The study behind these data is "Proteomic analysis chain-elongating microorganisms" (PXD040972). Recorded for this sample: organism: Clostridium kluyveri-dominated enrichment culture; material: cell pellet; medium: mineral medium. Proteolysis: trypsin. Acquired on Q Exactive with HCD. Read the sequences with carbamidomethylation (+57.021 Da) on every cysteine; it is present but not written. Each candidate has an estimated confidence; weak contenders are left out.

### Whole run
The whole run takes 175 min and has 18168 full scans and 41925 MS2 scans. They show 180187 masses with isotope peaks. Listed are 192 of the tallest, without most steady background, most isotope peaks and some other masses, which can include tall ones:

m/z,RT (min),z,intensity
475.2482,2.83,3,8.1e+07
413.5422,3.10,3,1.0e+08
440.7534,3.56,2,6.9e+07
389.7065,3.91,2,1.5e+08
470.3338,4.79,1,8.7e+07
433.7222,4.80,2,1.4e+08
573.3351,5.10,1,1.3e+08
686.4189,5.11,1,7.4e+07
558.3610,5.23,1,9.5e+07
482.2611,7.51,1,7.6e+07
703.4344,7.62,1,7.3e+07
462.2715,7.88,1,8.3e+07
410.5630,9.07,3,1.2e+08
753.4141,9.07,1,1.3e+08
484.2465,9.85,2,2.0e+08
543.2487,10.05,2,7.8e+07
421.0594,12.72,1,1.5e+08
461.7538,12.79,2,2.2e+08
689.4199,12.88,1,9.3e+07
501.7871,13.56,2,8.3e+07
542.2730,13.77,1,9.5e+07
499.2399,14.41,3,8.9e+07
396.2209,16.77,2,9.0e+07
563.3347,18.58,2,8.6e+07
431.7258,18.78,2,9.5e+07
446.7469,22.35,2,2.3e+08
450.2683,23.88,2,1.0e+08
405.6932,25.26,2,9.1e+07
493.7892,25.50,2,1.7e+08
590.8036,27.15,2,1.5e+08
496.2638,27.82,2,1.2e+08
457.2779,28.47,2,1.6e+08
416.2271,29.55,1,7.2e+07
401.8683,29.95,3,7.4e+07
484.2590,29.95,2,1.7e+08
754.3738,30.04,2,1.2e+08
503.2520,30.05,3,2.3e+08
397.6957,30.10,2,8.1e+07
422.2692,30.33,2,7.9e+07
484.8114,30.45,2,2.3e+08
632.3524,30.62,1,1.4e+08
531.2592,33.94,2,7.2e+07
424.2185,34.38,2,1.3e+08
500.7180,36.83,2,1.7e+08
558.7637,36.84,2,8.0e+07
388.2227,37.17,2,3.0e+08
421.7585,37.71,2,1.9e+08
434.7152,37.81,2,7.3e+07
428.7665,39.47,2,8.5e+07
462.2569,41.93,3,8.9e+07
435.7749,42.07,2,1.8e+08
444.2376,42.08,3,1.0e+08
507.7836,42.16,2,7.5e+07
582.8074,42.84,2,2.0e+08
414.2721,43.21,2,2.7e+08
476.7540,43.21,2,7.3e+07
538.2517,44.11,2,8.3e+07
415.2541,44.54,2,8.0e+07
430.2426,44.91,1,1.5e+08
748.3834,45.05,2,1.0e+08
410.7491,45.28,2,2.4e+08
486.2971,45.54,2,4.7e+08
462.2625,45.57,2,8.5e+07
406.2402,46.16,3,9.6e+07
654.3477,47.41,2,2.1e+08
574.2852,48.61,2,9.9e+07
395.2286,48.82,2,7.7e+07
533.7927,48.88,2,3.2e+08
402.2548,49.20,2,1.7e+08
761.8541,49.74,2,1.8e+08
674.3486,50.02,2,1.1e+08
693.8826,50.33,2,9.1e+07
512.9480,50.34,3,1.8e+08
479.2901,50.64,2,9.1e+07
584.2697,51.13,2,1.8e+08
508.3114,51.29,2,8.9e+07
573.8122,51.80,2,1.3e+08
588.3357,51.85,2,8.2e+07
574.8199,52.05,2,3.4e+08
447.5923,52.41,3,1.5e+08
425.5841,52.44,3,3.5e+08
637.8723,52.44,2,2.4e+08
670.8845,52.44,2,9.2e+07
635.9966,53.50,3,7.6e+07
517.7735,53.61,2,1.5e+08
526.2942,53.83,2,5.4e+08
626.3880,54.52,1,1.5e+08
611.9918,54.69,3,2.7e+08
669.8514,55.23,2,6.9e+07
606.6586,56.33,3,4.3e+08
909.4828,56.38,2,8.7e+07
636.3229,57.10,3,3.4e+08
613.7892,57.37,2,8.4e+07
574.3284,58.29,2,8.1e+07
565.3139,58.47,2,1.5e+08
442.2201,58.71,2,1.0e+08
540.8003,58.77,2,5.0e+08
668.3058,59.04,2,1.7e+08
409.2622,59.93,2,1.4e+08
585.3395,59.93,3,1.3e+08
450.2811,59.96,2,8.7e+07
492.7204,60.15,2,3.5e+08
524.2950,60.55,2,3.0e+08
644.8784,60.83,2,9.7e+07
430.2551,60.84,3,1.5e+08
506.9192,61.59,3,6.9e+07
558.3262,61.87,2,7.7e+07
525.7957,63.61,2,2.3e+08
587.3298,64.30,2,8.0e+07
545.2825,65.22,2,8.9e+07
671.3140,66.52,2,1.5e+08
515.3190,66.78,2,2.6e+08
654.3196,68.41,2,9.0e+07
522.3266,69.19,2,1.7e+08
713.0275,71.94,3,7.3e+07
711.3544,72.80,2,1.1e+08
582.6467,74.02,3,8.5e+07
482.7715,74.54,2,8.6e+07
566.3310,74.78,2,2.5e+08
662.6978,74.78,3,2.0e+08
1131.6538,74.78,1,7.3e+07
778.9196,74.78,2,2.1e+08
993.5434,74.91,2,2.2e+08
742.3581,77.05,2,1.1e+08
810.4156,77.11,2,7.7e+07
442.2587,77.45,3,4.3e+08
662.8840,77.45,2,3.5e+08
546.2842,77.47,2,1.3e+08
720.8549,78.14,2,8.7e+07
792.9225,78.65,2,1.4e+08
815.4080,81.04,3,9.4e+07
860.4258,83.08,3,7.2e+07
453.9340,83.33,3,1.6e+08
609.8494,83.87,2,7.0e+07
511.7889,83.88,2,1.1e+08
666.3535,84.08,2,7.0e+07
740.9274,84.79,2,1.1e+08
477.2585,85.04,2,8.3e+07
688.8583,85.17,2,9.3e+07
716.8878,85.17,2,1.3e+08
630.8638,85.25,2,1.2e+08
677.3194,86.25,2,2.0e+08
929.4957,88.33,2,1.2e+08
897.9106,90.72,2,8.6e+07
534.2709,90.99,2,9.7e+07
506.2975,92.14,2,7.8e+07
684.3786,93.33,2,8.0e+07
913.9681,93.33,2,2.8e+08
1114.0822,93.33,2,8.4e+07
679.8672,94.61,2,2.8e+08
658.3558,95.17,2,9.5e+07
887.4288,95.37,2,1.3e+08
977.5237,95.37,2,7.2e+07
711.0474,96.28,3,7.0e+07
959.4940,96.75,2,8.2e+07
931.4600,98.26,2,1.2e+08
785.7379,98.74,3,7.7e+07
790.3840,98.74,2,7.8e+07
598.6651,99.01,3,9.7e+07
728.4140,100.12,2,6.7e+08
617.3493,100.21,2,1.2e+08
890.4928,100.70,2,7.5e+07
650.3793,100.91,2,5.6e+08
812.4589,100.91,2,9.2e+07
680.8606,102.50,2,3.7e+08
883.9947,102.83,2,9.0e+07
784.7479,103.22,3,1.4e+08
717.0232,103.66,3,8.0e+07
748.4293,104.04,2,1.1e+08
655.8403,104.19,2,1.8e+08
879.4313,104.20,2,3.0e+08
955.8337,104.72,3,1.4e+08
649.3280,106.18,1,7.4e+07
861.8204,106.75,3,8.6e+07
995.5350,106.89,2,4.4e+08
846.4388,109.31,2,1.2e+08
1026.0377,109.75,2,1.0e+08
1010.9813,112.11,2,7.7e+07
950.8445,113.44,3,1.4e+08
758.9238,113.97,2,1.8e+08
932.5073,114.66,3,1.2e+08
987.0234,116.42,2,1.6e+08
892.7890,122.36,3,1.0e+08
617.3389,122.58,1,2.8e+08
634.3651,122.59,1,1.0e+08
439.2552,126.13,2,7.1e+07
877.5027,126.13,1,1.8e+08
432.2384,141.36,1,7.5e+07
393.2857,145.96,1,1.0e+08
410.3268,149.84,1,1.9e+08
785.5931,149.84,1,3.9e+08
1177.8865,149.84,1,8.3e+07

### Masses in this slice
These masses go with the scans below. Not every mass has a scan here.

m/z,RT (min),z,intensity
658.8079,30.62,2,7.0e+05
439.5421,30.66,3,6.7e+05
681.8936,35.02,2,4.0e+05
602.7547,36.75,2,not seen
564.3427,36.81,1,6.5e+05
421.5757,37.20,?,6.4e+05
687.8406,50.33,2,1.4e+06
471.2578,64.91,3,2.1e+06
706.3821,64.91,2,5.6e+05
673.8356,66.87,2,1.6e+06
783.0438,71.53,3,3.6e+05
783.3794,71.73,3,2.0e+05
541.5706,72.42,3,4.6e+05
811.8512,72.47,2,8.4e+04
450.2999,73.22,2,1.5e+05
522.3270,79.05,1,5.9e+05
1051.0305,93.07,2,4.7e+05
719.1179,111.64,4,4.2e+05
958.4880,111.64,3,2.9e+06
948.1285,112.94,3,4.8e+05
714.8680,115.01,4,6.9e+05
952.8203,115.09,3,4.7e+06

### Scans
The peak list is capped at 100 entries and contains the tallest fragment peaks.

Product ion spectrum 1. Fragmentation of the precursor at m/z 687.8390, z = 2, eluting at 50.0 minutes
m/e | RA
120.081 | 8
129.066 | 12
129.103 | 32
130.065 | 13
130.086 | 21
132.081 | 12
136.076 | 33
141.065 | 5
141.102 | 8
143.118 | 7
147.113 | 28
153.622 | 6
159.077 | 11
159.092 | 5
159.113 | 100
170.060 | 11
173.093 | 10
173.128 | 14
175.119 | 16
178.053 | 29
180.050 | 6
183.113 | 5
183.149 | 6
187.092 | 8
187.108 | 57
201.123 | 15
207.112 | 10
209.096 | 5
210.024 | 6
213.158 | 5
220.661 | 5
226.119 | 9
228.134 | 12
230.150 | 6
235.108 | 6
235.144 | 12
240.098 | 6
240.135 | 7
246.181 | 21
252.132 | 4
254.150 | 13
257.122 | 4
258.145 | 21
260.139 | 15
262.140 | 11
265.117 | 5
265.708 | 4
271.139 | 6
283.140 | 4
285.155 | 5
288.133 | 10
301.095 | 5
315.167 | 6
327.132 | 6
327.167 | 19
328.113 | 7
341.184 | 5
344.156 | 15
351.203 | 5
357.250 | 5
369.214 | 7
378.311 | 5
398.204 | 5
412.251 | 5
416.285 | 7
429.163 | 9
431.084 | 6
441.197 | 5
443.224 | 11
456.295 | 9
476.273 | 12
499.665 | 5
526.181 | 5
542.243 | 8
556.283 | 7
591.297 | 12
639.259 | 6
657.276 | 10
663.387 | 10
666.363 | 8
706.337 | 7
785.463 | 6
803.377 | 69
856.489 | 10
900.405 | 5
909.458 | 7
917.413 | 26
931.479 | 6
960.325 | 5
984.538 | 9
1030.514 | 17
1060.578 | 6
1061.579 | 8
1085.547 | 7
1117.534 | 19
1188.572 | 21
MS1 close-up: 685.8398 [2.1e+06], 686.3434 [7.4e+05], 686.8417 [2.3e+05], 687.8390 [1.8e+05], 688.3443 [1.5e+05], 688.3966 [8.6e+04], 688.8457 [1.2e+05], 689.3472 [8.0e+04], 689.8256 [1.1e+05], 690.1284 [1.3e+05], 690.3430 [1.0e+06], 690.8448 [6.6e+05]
Possible peptides:
- SVASLNPDDTIDK, confident
Peaks accounted for:
- 159.113: a2
- 803.377: y7
- 187.108: b2
- 129.103: y1-H2O
- 147.113: y1
- 917.413: y8
- 1188.572: y11
- 130.086: y1-NH3
- 258.145: b3
- 1117.534: y10
- 327.167: b4-H2O
- 1030.514: y9
- 201.123: internal SL
- 173.128: internal SL-CO
- 591.297: y5
- 476.273: y4
- 228.134: internal LN
- 159.077: internal AS
- 262.140: y2
- 657.276: internal PDDTID
- 429.163: internal PDDT
- 542.243: internal PDDTI
- 240.135: b3-H2O
- 328.113: internal PDD
- 230.150: a3
- 327.132: internal NPD
- 315.167: internal SLN
- 900.405: y8-NH3
- 141.065: internal AS-H2O
- 183.113: internal SL-H2O

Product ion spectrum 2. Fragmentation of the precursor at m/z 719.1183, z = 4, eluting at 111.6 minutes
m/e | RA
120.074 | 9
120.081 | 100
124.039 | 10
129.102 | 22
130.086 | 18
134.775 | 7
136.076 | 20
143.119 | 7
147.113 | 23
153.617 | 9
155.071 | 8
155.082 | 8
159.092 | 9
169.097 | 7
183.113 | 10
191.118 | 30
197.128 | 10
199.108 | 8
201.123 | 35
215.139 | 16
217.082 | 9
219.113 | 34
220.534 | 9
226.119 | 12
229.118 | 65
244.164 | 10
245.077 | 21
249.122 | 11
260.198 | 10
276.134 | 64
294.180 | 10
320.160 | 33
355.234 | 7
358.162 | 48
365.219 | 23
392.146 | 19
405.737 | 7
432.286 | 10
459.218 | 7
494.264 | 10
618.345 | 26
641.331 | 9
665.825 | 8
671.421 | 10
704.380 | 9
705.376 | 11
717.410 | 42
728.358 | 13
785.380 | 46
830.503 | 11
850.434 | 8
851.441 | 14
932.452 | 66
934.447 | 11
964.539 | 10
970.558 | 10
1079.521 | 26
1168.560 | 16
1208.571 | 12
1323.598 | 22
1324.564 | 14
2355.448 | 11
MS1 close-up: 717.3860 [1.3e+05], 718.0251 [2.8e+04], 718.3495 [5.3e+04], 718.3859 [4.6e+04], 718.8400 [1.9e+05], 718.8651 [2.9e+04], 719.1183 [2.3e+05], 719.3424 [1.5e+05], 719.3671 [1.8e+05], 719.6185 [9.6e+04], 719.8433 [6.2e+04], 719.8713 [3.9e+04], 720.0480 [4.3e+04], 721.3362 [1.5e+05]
Possible peptides:
- AFGAPSGQAFGIMHAAPAGVGM(+15.99)IVADTALK isolated at M+1, possible
- AFGAPSGQAFGIM(+15.99)HAAPAGVGMIVADTALK isolated at M+1, possible
Too few site-determining ions to place the modification firmly.
Peaks accounted for (best match):
- 120.081: immonium F
- 276.134: b3
- 717.410: y7
- 219.113: b2
- 191.118: a2
- 618.345: y6
- 147.113: y1
- 129.102: y1-H2O
- 130.086: y1-NH3
- 226.119: internal GAP
- 934.447: b10
- 830.503: y8
- 970.558: y10-CH4SO
- 260.198: y2
- 432.286: y4

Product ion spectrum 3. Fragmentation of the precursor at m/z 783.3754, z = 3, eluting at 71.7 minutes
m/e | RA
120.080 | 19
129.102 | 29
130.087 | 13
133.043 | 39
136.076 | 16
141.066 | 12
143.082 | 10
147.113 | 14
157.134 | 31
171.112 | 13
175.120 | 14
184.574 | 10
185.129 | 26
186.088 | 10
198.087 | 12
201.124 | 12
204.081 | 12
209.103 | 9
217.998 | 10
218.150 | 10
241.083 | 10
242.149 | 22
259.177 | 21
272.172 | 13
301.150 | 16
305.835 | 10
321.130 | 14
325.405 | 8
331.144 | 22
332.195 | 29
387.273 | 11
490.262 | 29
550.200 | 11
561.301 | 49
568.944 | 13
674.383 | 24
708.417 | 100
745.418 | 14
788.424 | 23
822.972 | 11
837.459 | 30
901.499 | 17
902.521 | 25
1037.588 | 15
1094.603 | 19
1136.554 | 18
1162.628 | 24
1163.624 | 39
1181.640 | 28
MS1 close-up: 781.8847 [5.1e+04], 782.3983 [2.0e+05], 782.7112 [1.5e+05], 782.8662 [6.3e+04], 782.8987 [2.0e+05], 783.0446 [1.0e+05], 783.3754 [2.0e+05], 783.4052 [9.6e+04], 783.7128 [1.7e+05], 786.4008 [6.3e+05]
Possible peptides:
- LGICASSGSACTSGSLEPSHVLR isolated at M+2, probable
Peaks accounted for:
- 708.417: y6
- 1163.624: y11-H2O
- 133.043: immonium C(cam)
- 837.459: y7
- 1181.640: y11
- 331.144: internal GIC
- 1094.603: y10
- 1037.588: y9
- 175.120: y1
- 171.112: b2
- 387.273: y3

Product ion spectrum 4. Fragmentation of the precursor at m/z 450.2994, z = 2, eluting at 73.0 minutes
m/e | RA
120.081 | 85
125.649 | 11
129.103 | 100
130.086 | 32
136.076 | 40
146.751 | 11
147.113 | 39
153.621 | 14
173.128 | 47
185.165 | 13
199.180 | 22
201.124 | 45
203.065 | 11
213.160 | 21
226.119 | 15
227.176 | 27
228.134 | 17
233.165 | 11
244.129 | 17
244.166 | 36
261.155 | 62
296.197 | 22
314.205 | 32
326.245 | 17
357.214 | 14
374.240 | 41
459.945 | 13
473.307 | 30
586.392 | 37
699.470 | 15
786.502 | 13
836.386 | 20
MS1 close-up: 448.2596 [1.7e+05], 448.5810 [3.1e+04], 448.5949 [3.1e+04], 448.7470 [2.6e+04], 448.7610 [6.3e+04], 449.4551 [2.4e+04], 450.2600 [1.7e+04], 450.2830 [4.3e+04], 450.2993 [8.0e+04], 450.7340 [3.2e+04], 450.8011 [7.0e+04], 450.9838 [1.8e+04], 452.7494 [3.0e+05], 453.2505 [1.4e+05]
Possible peptides:
- LSILVLNK, confident
Peaks accounted for:
- 129.103: y1-H2O
- 261.155: y2
- 173.128: a2
- 201.124: b2
- 374.240: y3
- 147.113: y1
- 586.392: y5
- 130.086: y1-NH3
- 314.205: b3
- 473.307: y4
- 227.176: internal IL
- 296.197: b3-H2O
- 199.180: internal IL-CO
- 213.160: internal LV
- 326.245: internal ILV
- 228.134: internal LN
- 244.129: y2-NH3
- 699.470: y6
- 357.214: y3-NH3
- 786.502: y7
- 185.165: internal LV-CO

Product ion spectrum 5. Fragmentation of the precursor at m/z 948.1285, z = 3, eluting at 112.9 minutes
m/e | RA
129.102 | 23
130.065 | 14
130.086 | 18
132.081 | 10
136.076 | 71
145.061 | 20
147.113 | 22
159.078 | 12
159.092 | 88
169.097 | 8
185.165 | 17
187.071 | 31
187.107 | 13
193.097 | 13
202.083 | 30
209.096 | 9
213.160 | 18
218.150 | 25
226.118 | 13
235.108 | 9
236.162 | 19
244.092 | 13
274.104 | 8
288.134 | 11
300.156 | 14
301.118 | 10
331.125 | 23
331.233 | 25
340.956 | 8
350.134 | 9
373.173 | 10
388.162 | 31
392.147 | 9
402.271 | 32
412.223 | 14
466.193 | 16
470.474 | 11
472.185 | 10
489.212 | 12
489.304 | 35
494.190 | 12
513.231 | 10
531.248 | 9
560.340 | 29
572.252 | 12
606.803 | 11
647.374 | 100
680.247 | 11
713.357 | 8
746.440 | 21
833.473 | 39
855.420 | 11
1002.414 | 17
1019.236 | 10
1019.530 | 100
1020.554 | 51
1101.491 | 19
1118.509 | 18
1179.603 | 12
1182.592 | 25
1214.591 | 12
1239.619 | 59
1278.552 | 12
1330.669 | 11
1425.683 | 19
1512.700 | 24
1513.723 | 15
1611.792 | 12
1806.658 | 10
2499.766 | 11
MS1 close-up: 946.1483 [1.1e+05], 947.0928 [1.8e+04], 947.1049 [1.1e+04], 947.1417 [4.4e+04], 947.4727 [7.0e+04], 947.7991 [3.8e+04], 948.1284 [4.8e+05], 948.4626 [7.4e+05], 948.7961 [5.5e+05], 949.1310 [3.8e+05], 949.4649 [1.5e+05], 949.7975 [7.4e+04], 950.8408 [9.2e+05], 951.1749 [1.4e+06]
Possible peptides:
- SNWTTTDNVVLVSGEGYADSVSASALAK, confident
Peaks accounted for:
- 647.374: y7
- 1019.530: y11
- 159.092: immonium W
- 136.076: immonium Y
- 1239.619: y13
- 833.473: y9
- 489.304: y5
- 402.271: y4
- 388.162: b3
- 187.071: internal GE
- 202.083: b2
- 560.340: y6
- 218.150: y2
- 1182.592: y12
- 331.233: y3
- 1512.700: y16
- 129.102: y1-H2O
- 331.125: internal TDN
- 147.113: y1
- 746.440: y8
- 145.061: internal SG
- 1425.683: y15
- 1101.491: b10-NH3
- 130.086: y1-NH3
- 213.160: internal VL
- 1118.509: b10
- 185.165: internal VL-CO
- 1002.414: b9-NH3
- 187.107: internal VS
- 244.092: internal GEG
- 489.212: b4
- 1611.792: y17
- 572.252: b5-H2O
- 159.078: internal SA
- 288.134: internal WT
- 1330.669: b12
- 472.185: b4-NH3
- 373.173: internal VSGE
- 350.134: internal EGY
- 235.108: internal YA
- 274.104: internal SGE
- 169.097: internal VS-H2O

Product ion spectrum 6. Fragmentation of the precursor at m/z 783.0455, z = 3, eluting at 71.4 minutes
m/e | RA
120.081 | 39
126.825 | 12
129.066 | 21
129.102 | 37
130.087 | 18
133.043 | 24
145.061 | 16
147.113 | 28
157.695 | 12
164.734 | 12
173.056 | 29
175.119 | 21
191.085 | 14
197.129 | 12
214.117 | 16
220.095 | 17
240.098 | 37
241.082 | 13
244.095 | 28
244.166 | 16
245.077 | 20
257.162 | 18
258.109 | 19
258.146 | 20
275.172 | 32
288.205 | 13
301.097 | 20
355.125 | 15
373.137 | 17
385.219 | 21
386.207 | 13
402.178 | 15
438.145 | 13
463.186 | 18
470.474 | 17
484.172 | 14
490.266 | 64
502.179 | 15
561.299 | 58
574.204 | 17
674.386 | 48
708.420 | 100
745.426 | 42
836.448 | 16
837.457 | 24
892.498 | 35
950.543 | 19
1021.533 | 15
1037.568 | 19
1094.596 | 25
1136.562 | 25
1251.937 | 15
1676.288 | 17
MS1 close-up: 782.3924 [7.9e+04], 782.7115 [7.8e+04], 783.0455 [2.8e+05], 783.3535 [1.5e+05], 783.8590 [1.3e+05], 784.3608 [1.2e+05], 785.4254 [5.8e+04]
Possible peptides:
- LGICASSGSACTSGSLEPSHVLR isolated at M+1, probable
Peaks accounted for:
- 708.420: y6
- 1094.596: y10
- 837.457: y7
- 133.043: immonium C(cam)
- 175.119: y1
- 950.543: y8
- 1037.568: y9
- 288.205: y2

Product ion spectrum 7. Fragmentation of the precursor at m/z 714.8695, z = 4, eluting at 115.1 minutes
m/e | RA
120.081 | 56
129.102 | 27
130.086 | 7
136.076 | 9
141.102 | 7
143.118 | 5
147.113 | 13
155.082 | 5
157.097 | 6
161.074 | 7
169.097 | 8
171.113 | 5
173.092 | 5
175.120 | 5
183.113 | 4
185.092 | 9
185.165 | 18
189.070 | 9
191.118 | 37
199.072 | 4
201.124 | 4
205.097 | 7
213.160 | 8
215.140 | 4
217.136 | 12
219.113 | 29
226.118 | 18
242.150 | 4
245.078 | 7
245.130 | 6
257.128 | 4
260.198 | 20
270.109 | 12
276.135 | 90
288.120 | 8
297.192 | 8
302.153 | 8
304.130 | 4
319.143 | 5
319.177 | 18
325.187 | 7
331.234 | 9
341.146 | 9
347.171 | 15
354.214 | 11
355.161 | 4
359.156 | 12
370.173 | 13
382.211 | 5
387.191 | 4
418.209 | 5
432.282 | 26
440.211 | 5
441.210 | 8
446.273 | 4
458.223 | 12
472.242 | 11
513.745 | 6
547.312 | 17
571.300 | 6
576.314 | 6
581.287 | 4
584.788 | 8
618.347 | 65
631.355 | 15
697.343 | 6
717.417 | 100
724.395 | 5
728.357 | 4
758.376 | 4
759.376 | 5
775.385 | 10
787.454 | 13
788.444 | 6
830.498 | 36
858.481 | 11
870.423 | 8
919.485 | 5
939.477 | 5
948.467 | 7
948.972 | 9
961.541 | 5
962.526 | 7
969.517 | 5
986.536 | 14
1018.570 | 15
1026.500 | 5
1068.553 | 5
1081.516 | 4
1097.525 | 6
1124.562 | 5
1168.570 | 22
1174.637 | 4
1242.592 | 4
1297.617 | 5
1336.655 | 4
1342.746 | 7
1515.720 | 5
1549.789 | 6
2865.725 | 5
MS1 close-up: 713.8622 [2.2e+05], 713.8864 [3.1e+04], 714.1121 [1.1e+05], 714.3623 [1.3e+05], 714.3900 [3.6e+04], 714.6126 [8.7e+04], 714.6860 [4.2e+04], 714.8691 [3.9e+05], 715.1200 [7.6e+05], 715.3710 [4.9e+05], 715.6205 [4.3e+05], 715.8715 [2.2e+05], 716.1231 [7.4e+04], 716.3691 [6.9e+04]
Possible peptides:
- AFGAPSGQAFGIMHAAPAGVGMIVADTALK, confident
Peaks accounted for:
- 717.417: y7
- 276.135: b3
- 618.347: y6
- 120.081: immonium F
- 191.118: a2
- 830.498: y8
- 219.113: b2
- 129.102: y1-H2O
- 432.282: y4
- 260.198: y2
- 319.177: a4
- 226.118: internal GAP
- 185.165: internal IV-CO
- 547.312: y5
- 1018.570: y10
- 347.171: b4
- 147.113: y1
- 370.173: internal PSGQ
- 270.109: internal ADT-H2O
- 359.156: internal ADTA
- 331.234: y3
- 189.070: internal GM
- 948.972: b21++ isotope
- 185.092: internal PS
- 441.210: internal PSGQA
- 169.097: internal AP
- 213.160: internal IV
- 288.120: internal ADT
- 870.423: b19++
- 302.153: internal GIM
- 205.097: internal FG
- 130.086: y1-NH3
- 161.074: internal GM-CO
- 325.187: internal PAGV
- 141.102: internal AP-CO
- 1342.746: y14
- 948.467: b21++
- 157.097: internal GV
- 382.211: internal PAGVG
- 171.113: internal GI
- 155.082: internal TA-H2O
- 173.092: internal TA
- 143.118: internal GI-CO
- 961.541: y9
- 387.191: internal VADT

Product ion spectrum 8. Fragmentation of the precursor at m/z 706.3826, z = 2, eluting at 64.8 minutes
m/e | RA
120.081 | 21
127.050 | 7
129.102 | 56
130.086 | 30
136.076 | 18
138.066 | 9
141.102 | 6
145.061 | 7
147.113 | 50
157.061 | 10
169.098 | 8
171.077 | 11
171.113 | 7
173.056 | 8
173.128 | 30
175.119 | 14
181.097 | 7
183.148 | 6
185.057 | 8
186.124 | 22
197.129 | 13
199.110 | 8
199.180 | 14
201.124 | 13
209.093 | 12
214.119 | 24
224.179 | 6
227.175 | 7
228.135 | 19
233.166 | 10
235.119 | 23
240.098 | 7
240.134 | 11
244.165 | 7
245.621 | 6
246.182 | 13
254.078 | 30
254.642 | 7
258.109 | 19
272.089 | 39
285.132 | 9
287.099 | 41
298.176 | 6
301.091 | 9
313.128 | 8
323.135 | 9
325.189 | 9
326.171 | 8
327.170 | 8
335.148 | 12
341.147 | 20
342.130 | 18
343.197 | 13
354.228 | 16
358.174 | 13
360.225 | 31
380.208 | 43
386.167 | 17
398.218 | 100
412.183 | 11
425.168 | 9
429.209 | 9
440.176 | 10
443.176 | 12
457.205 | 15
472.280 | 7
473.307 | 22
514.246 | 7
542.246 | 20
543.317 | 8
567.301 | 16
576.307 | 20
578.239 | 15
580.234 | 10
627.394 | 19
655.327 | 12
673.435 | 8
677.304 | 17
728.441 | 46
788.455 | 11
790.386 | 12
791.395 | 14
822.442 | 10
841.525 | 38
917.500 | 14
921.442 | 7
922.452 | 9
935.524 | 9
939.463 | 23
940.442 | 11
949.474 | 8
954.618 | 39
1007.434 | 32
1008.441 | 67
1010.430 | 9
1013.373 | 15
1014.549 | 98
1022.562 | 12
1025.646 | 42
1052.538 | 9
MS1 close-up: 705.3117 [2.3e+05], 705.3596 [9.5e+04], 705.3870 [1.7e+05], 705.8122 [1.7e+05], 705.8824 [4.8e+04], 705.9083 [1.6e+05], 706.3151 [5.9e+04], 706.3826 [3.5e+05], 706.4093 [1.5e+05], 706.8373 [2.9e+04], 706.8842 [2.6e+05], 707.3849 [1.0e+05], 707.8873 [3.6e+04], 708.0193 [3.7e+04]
Possible peptides:
- LFHPEDTVINVK, confident
Peaks accounted for:
- 398.218: b3
- 1014.549: y9
- 129.102: y1-H2O
- 147.113: y1
- 380.208: b3-H2O
- 360.225: y3
- 130.086: y1-NH3
- 939.463: b8
- 473.307: y4
- 120.081: immonium F
- 542.246: internal PEDTV
- 576.307: y10++
- 342.130: internal PED
- 567.301: y10-H2O++
- 917.500: y8
- 246.182: y2
- 343.197: y3-NH3
- 655.327: internal PEDTVI
- 443.176: internal PEDT
- 788.455: y7
- 233.166: a2
- 1052.538: b9
- 673.435: y6
- 921.442: b8-H2O

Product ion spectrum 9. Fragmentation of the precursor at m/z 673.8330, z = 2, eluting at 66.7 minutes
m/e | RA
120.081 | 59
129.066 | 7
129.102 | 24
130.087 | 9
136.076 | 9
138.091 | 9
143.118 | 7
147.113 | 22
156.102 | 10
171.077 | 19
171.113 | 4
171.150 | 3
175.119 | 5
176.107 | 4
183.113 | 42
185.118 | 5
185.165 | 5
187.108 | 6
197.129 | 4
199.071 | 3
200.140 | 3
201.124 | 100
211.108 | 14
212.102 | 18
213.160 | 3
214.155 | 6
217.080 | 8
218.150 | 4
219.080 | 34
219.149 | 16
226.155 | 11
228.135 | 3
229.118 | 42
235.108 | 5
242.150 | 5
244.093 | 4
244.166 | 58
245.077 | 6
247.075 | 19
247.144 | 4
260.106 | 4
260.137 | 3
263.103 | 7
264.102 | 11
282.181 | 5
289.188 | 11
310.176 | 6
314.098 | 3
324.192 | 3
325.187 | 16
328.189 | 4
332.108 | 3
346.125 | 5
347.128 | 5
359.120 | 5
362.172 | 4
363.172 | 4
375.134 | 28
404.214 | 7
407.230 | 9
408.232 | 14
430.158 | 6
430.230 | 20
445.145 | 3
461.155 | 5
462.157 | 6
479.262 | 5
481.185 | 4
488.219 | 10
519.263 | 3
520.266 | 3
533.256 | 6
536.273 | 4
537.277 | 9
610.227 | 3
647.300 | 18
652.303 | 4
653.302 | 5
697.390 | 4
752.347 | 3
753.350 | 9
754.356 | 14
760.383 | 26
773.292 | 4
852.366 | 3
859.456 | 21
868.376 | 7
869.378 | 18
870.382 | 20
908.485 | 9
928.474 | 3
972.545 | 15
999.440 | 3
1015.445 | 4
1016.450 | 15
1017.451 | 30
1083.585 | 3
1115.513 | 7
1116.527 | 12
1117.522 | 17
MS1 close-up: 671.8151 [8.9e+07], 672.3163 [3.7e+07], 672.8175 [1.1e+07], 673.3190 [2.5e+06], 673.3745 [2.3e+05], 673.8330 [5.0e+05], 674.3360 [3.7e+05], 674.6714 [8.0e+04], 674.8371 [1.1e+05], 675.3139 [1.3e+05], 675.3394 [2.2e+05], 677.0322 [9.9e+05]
Possible peptides:
- DMQLVINEDAAK, confident
Peaks accounted for:
- 201.124: y2-NH3
- 219.080: a2
- 375.134: b3
- 760.383: y7
- 129.102: y1-H2O
- 147.113: y1
- 859.456: y8
- 430.230: y8++
- 247.075: b2
- 647.300: y6
- 972.545: y9
- 289.188: y3
- 488.219: b4
- 130.087: y1-NH3
- 404.214: y4
- 430.158: internal NEDA
- 533.256: y5
- 359.120: internal NED
- 218.150: y2
- 200.140: y2-H2O

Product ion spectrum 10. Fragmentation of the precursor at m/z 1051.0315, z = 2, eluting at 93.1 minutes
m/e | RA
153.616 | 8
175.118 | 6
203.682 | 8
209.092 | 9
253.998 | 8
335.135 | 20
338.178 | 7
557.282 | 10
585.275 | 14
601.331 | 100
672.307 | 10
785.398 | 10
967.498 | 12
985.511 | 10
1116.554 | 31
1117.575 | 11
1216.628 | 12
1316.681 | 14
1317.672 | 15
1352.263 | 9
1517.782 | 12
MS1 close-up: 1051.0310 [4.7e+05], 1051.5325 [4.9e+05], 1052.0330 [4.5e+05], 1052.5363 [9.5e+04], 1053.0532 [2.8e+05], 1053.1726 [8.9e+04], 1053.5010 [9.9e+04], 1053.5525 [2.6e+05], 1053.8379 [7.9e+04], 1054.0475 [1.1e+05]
Possible peptides:
- GYNIHSLTVGITEDPEISR, probable
Peaks accounted for:
- 601.331: y5
- 1116.554: y10
- 335.135: b3
- 585.275: b5
- 1316.681: y12
- 967.498: b9-H2O
- 557.282: a5
- 985.511: b9
- 672.307: b6
- 785.398: b7
- 175.118: y1

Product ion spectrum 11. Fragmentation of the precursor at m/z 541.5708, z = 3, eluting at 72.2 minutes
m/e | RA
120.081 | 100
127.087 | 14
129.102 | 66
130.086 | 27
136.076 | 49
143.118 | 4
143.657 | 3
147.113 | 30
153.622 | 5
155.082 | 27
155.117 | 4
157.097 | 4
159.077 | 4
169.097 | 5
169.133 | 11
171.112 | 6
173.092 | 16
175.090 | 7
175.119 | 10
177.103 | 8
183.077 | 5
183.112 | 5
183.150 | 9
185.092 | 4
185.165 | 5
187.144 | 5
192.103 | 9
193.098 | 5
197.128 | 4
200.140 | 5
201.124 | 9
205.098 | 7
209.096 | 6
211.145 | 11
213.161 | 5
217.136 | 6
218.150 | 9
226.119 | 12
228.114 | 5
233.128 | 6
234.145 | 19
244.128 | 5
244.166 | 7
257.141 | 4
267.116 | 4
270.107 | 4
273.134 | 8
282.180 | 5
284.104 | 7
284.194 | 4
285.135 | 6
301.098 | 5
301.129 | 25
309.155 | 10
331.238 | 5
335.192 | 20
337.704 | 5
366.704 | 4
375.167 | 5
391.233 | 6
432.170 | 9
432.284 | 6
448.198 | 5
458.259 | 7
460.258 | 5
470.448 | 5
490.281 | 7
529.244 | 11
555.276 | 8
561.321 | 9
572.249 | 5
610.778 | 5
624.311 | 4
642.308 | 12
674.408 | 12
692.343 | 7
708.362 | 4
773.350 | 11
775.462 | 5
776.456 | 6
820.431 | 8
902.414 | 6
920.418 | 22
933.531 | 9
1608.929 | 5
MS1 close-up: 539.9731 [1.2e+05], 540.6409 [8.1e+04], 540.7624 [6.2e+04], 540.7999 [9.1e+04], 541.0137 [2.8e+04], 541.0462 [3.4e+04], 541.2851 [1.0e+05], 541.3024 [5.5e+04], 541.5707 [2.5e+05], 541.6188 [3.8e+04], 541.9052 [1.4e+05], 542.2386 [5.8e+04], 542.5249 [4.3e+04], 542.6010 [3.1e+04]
Possible peptides:
- EAAMYHFMSGYTSK, confident
Peaks accounted for:
- 120.081: immonium F
- 129.102: y1-H2O
- 136.076: immonium Y
- 147.113: y1
- 130.086: y1-NH3
- 920.418: y8
- 335.192: y3
- 234.145: y2
- 173.092: a2
- 642.308: y6
- 773.350: y7
- 529.244: y9++
- 432.170: internal MYH
- 555.276: y5
- 902.414: y8-H2O
- 610.778: y10++
- 244.128: a3
- 183.077: b2-H2O
- 448.198: internal YHF

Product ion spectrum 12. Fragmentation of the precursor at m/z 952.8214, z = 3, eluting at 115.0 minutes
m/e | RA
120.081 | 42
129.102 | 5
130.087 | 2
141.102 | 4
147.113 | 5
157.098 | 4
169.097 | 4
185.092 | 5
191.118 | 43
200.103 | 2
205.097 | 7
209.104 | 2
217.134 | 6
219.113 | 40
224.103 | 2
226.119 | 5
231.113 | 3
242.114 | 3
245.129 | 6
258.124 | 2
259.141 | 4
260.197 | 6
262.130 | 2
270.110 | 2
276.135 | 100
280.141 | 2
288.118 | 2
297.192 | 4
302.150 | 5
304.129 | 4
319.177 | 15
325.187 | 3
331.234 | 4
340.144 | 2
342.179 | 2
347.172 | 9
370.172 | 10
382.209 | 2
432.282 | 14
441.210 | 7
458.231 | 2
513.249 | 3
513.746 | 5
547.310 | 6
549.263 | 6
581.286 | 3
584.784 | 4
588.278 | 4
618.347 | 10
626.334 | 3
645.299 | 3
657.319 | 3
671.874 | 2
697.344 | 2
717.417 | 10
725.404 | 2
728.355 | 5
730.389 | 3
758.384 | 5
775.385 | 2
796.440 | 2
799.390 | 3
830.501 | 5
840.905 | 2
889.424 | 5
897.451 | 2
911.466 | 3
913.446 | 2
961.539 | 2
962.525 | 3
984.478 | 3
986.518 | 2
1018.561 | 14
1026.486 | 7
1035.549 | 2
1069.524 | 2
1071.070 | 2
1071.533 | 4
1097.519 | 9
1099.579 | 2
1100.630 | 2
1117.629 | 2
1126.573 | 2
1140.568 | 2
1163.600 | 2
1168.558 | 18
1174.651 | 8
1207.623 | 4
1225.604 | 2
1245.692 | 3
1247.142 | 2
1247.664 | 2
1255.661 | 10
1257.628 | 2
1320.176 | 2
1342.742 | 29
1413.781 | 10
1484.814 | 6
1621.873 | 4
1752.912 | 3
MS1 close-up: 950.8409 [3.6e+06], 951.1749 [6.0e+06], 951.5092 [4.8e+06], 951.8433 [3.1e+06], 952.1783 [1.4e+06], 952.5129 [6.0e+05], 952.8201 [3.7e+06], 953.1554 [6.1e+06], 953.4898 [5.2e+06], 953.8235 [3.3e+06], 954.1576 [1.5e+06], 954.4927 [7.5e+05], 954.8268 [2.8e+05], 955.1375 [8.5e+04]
Same neutral mass as scan 7, at another charge and at about the same time. Recurring here: that scan's y4, y5, y6, y7, y8, y9, y10 and y14.
Possible peptides:
- AFGAPSGQAFGIMHAAPAGVGMIVADTALK, confident
Peaks accounted for:
- 276.135: b3
- 191.118: a2
- 120.081: immonium F
- 219.113: b2
- 1342.742: y14
- 319.177: a4
- 1018.561: y10
- 432.282: y4
- 1413.781: y15
- 1255.661: y26++
- 618.347: y6
- 370.172: internal PSGQ
- 717.417: y7
- 347.172: b4
- 1174.651: y12
- 205.097: internal FG
- 441.210: internal PSGQA
- 1484.814: y16
- 260.197: y2
- 547.310: y5
- 185.092: internal PS
- 129.102: y1-H2O
- 830.501: y8
- 147.113: y1
- 226.119: internal GAP
- 331.234: y3
- 1621.873: y17
- 169.097: internal AP
- 157.098: internal GV
- 588.278: b7
- 141.102: internal AP-CO
- 325.187: internal PAGV
- 513.249: b6-H2O
- 1752.912: y18
- 1245.692: y13
- 242.114: internal PSG
- 961.539: y9
- 1071.070: y22++
- 130.087: y1-NH3
- 1117.629: y11
- 270.110: internal ADT-H2O
- 209.104: internal HA
- 224.103: internal PSG-H2O
- 340.144: internal MHA
- 200.103: internal QA
- 1163.600: y24++
- 671.874: y14++
- 280.141: internal HAA
- 1126.573: y23-NH3++
- 382.209: internal PAGVG
- 1247.142: y26-NH3++
- 1035.549: y21++
- 288.118: internal ADT
- 258.124: b3-H2O

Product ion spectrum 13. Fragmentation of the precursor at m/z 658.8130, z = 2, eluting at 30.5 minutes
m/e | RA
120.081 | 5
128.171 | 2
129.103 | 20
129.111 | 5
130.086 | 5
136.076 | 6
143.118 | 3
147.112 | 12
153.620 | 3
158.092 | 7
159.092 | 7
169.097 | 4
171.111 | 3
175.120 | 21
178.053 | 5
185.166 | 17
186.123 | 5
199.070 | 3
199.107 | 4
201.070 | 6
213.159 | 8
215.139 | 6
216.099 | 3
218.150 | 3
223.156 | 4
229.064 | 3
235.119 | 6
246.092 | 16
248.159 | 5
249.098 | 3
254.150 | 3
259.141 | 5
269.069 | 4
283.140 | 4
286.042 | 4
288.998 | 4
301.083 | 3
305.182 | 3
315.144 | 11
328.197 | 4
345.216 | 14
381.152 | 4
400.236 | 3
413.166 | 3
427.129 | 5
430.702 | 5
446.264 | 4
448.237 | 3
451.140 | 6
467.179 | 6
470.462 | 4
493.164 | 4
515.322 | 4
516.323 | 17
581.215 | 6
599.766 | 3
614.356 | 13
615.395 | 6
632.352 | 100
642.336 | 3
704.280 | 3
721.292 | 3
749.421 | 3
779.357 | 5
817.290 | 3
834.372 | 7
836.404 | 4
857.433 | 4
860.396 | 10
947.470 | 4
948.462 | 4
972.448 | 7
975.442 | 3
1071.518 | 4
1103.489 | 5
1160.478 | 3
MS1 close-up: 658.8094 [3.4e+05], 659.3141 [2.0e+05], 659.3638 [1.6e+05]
Possible peptides:
- MNVDENPATPTK, confident
Peaks accounted for:
- 129.103: y1-H2O
- 246.092: b2
- 345.216: y3
- 614.356: y6
- 147.112: y1
- 972.448: y9
- 248.159: y2
- 130.086: y1-NH3
- 446.264: y4
- 857.433: y8
- 1071.518: y10
- 229.064: b2-NH3

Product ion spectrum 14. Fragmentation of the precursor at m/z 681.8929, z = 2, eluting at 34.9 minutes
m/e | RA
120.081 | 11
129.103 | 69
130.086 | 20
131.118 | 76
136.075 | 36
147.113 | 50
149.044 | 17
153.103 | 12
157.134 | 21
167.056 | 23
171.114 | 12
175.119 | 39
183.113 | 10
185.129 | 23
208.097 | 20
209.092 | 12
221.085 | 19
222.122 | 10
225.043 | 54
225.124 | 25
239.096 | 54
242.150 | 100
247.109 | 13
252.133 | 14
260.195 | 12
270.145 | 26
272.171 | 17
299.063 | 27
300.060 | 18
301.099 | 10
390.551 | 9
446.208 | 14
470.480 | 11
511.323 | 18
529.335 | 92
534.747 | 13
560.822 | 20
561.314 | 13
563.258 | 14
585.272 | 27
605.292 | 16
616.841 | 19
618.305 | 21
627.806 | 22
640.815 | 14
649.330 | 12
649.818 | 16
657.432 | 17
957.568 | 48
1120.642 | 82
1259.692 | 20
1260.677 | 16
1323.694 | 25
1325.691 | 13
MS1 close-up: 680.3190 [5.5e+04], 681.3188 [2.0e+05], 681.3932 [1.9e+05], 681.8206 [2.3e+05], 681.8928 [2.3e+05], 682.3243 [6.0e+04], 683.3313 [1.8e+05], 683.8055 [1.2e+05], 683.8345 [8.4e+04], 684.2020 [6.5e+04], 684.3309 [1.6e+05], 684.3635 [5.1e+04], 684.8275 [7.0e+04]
Possible peptides:
- IQYGGSVKPATIK isolated at M+1, confident
Peaks accounted for:
- 242.150: b2
- 529.335: y5
- 1120.642: y11
- 129.103: y1-H2O
- 147.113: y1
- 957.568: y10
- 136.075: immonium Y
- 270.145: internal PAT
- 225.124: b2-NH3
- 130.086: y1-NH3
- 560.822: y11++
- 511.323: y5-H2O
- 657.432: y6
- 252.133: internal PAT-H2O
- 260.195: y2

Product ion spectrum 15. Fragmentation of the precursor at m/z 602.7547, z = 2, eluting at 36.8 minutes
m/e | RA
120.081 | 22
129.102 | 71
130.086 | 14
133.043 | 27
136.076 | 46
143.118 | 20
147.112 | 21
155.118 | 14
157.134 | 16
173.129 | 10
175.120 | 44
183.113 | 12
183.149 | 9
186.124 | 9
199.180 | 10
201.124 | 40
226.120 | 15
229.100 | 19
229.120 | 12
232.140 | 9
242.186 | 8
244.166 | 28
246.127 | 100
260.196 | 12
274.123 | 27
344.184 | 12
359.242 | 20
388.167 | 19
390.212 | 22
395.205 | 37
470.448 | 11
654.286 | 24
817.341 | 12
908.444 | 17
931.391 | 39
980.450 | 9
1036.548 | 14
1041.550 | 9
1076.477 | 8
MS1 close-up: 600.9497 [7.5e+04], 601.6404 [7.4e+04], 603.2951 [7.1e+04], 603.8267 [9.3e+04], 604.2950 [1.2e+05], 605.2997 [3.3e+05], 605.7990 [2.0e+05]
Possible peptides:
- CLNYGSDGYR, confident
Peaks accounted for:
- 246.127: a2
- 136.076: immonium Y
- 175.120: y1
- 931.391: y8
- 395.205: y3
- 274.123: b2
- 133.043: a1
- 654.286: y6
- 388.167: b3
- 817.341: y7

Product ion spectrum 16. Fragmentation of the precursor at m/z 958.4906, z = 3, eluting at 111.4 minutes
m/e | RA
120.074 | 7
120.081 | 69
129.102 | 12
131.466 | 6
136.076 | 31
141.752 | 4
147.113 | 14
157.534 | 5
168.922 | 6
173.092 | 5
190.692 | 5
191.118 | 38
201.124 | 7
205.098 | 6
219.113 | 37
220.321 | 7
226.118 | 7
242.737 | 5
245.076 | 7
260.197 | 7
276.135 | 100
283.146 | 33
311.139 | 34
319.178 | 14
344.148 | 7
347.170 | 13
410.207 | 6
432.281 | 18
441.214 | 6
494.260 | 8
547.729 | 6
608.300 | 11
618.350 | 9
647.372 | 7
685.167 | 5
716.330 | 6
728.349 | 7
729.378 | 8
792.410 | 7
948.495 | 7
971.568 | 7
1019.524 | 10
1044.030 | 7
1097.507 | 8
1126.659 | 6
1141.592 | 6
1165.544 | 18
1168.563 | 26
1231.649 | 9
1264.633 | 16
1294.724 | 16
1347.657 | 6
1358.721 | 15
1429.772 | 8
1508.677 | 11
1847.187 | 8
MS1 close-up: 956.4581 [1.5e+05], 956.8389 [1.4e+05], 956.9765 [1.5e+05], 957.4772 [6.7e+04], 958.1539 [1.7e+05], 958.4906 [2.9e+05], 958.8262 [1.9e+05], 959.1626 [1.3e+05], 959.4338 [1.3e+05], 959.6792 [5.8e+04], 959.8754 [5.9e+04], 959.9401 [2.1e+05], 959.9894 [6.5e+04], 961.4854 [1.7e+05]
Possible peptides:
- AFGAPSGQAFGIMHAAPAGVGM(+15.99)IVADTALK isolated at M+1, probable
Peaks accounted for:
- 276.135: b3
- 120.081: immonium F
- 191.118: a2
- 219.113: b2
- 432.281: y4
- 319.178: a4
- 147.113: y1
- 347.170: b4
- 129.102: y1-H2O
- 618.350: y6
- 1429.772: y15
- 226.118: internal GAP
- 260.197: y2
- 205.098: internal FG
- 716.330: b8
- 173.092: internal TA

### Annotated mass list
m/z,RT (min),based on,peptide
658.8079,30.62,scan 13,MNVDENPATPTK
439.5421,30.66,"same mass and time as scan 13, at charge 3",MNVDENPATPTK
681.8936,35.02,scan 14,IQYGGSVKPATIK isolated at M+1
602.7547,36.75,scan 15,CLNYGSDGYR
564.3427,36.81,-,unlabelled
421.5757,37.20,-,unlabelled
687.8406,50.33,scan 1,SVASLNPDDTIDK
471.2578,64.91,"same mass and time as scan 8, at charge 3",LFHPEDTVINVK
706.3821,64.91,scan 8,LFHPEDTVINVK
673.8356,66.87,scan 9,DMQLVINEDAAK
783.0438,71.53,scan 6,LGICASSGSACTSGSLEPSHVLR isolated at M+1
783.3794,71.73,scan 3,LGICASSGSACTSGSLEPSHVLR isolated at M+2
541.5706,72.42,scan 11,EAAMYHFMSGYTSK
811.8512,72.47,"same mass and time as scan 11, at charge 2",EAAMYHFMSGYTSK
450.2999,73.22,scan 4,LSILVLNK
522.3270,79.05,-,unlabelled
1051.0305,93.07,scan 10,GYNIHSLTVGITEDPEISR
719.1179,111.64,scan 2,AFGAPSGQAFGIMHAAPAGVGM(+15.99)IVADTALK isolated at M+1 (site uncertain)
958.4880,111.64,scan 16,AFGAPSGQAFGIMHAAPAGVGM(+15.99)IVADTALK isolated at M+1
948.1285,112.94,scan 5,SNWTTTDNVVLVSGEGYADSVSASALAK
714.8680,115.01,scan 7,AFGAPSGQAFGIMHAAPAGVGMIVADTALK
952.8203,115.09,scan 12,AFGAPSGQAFGIMHAAPAGVGMIVADTALK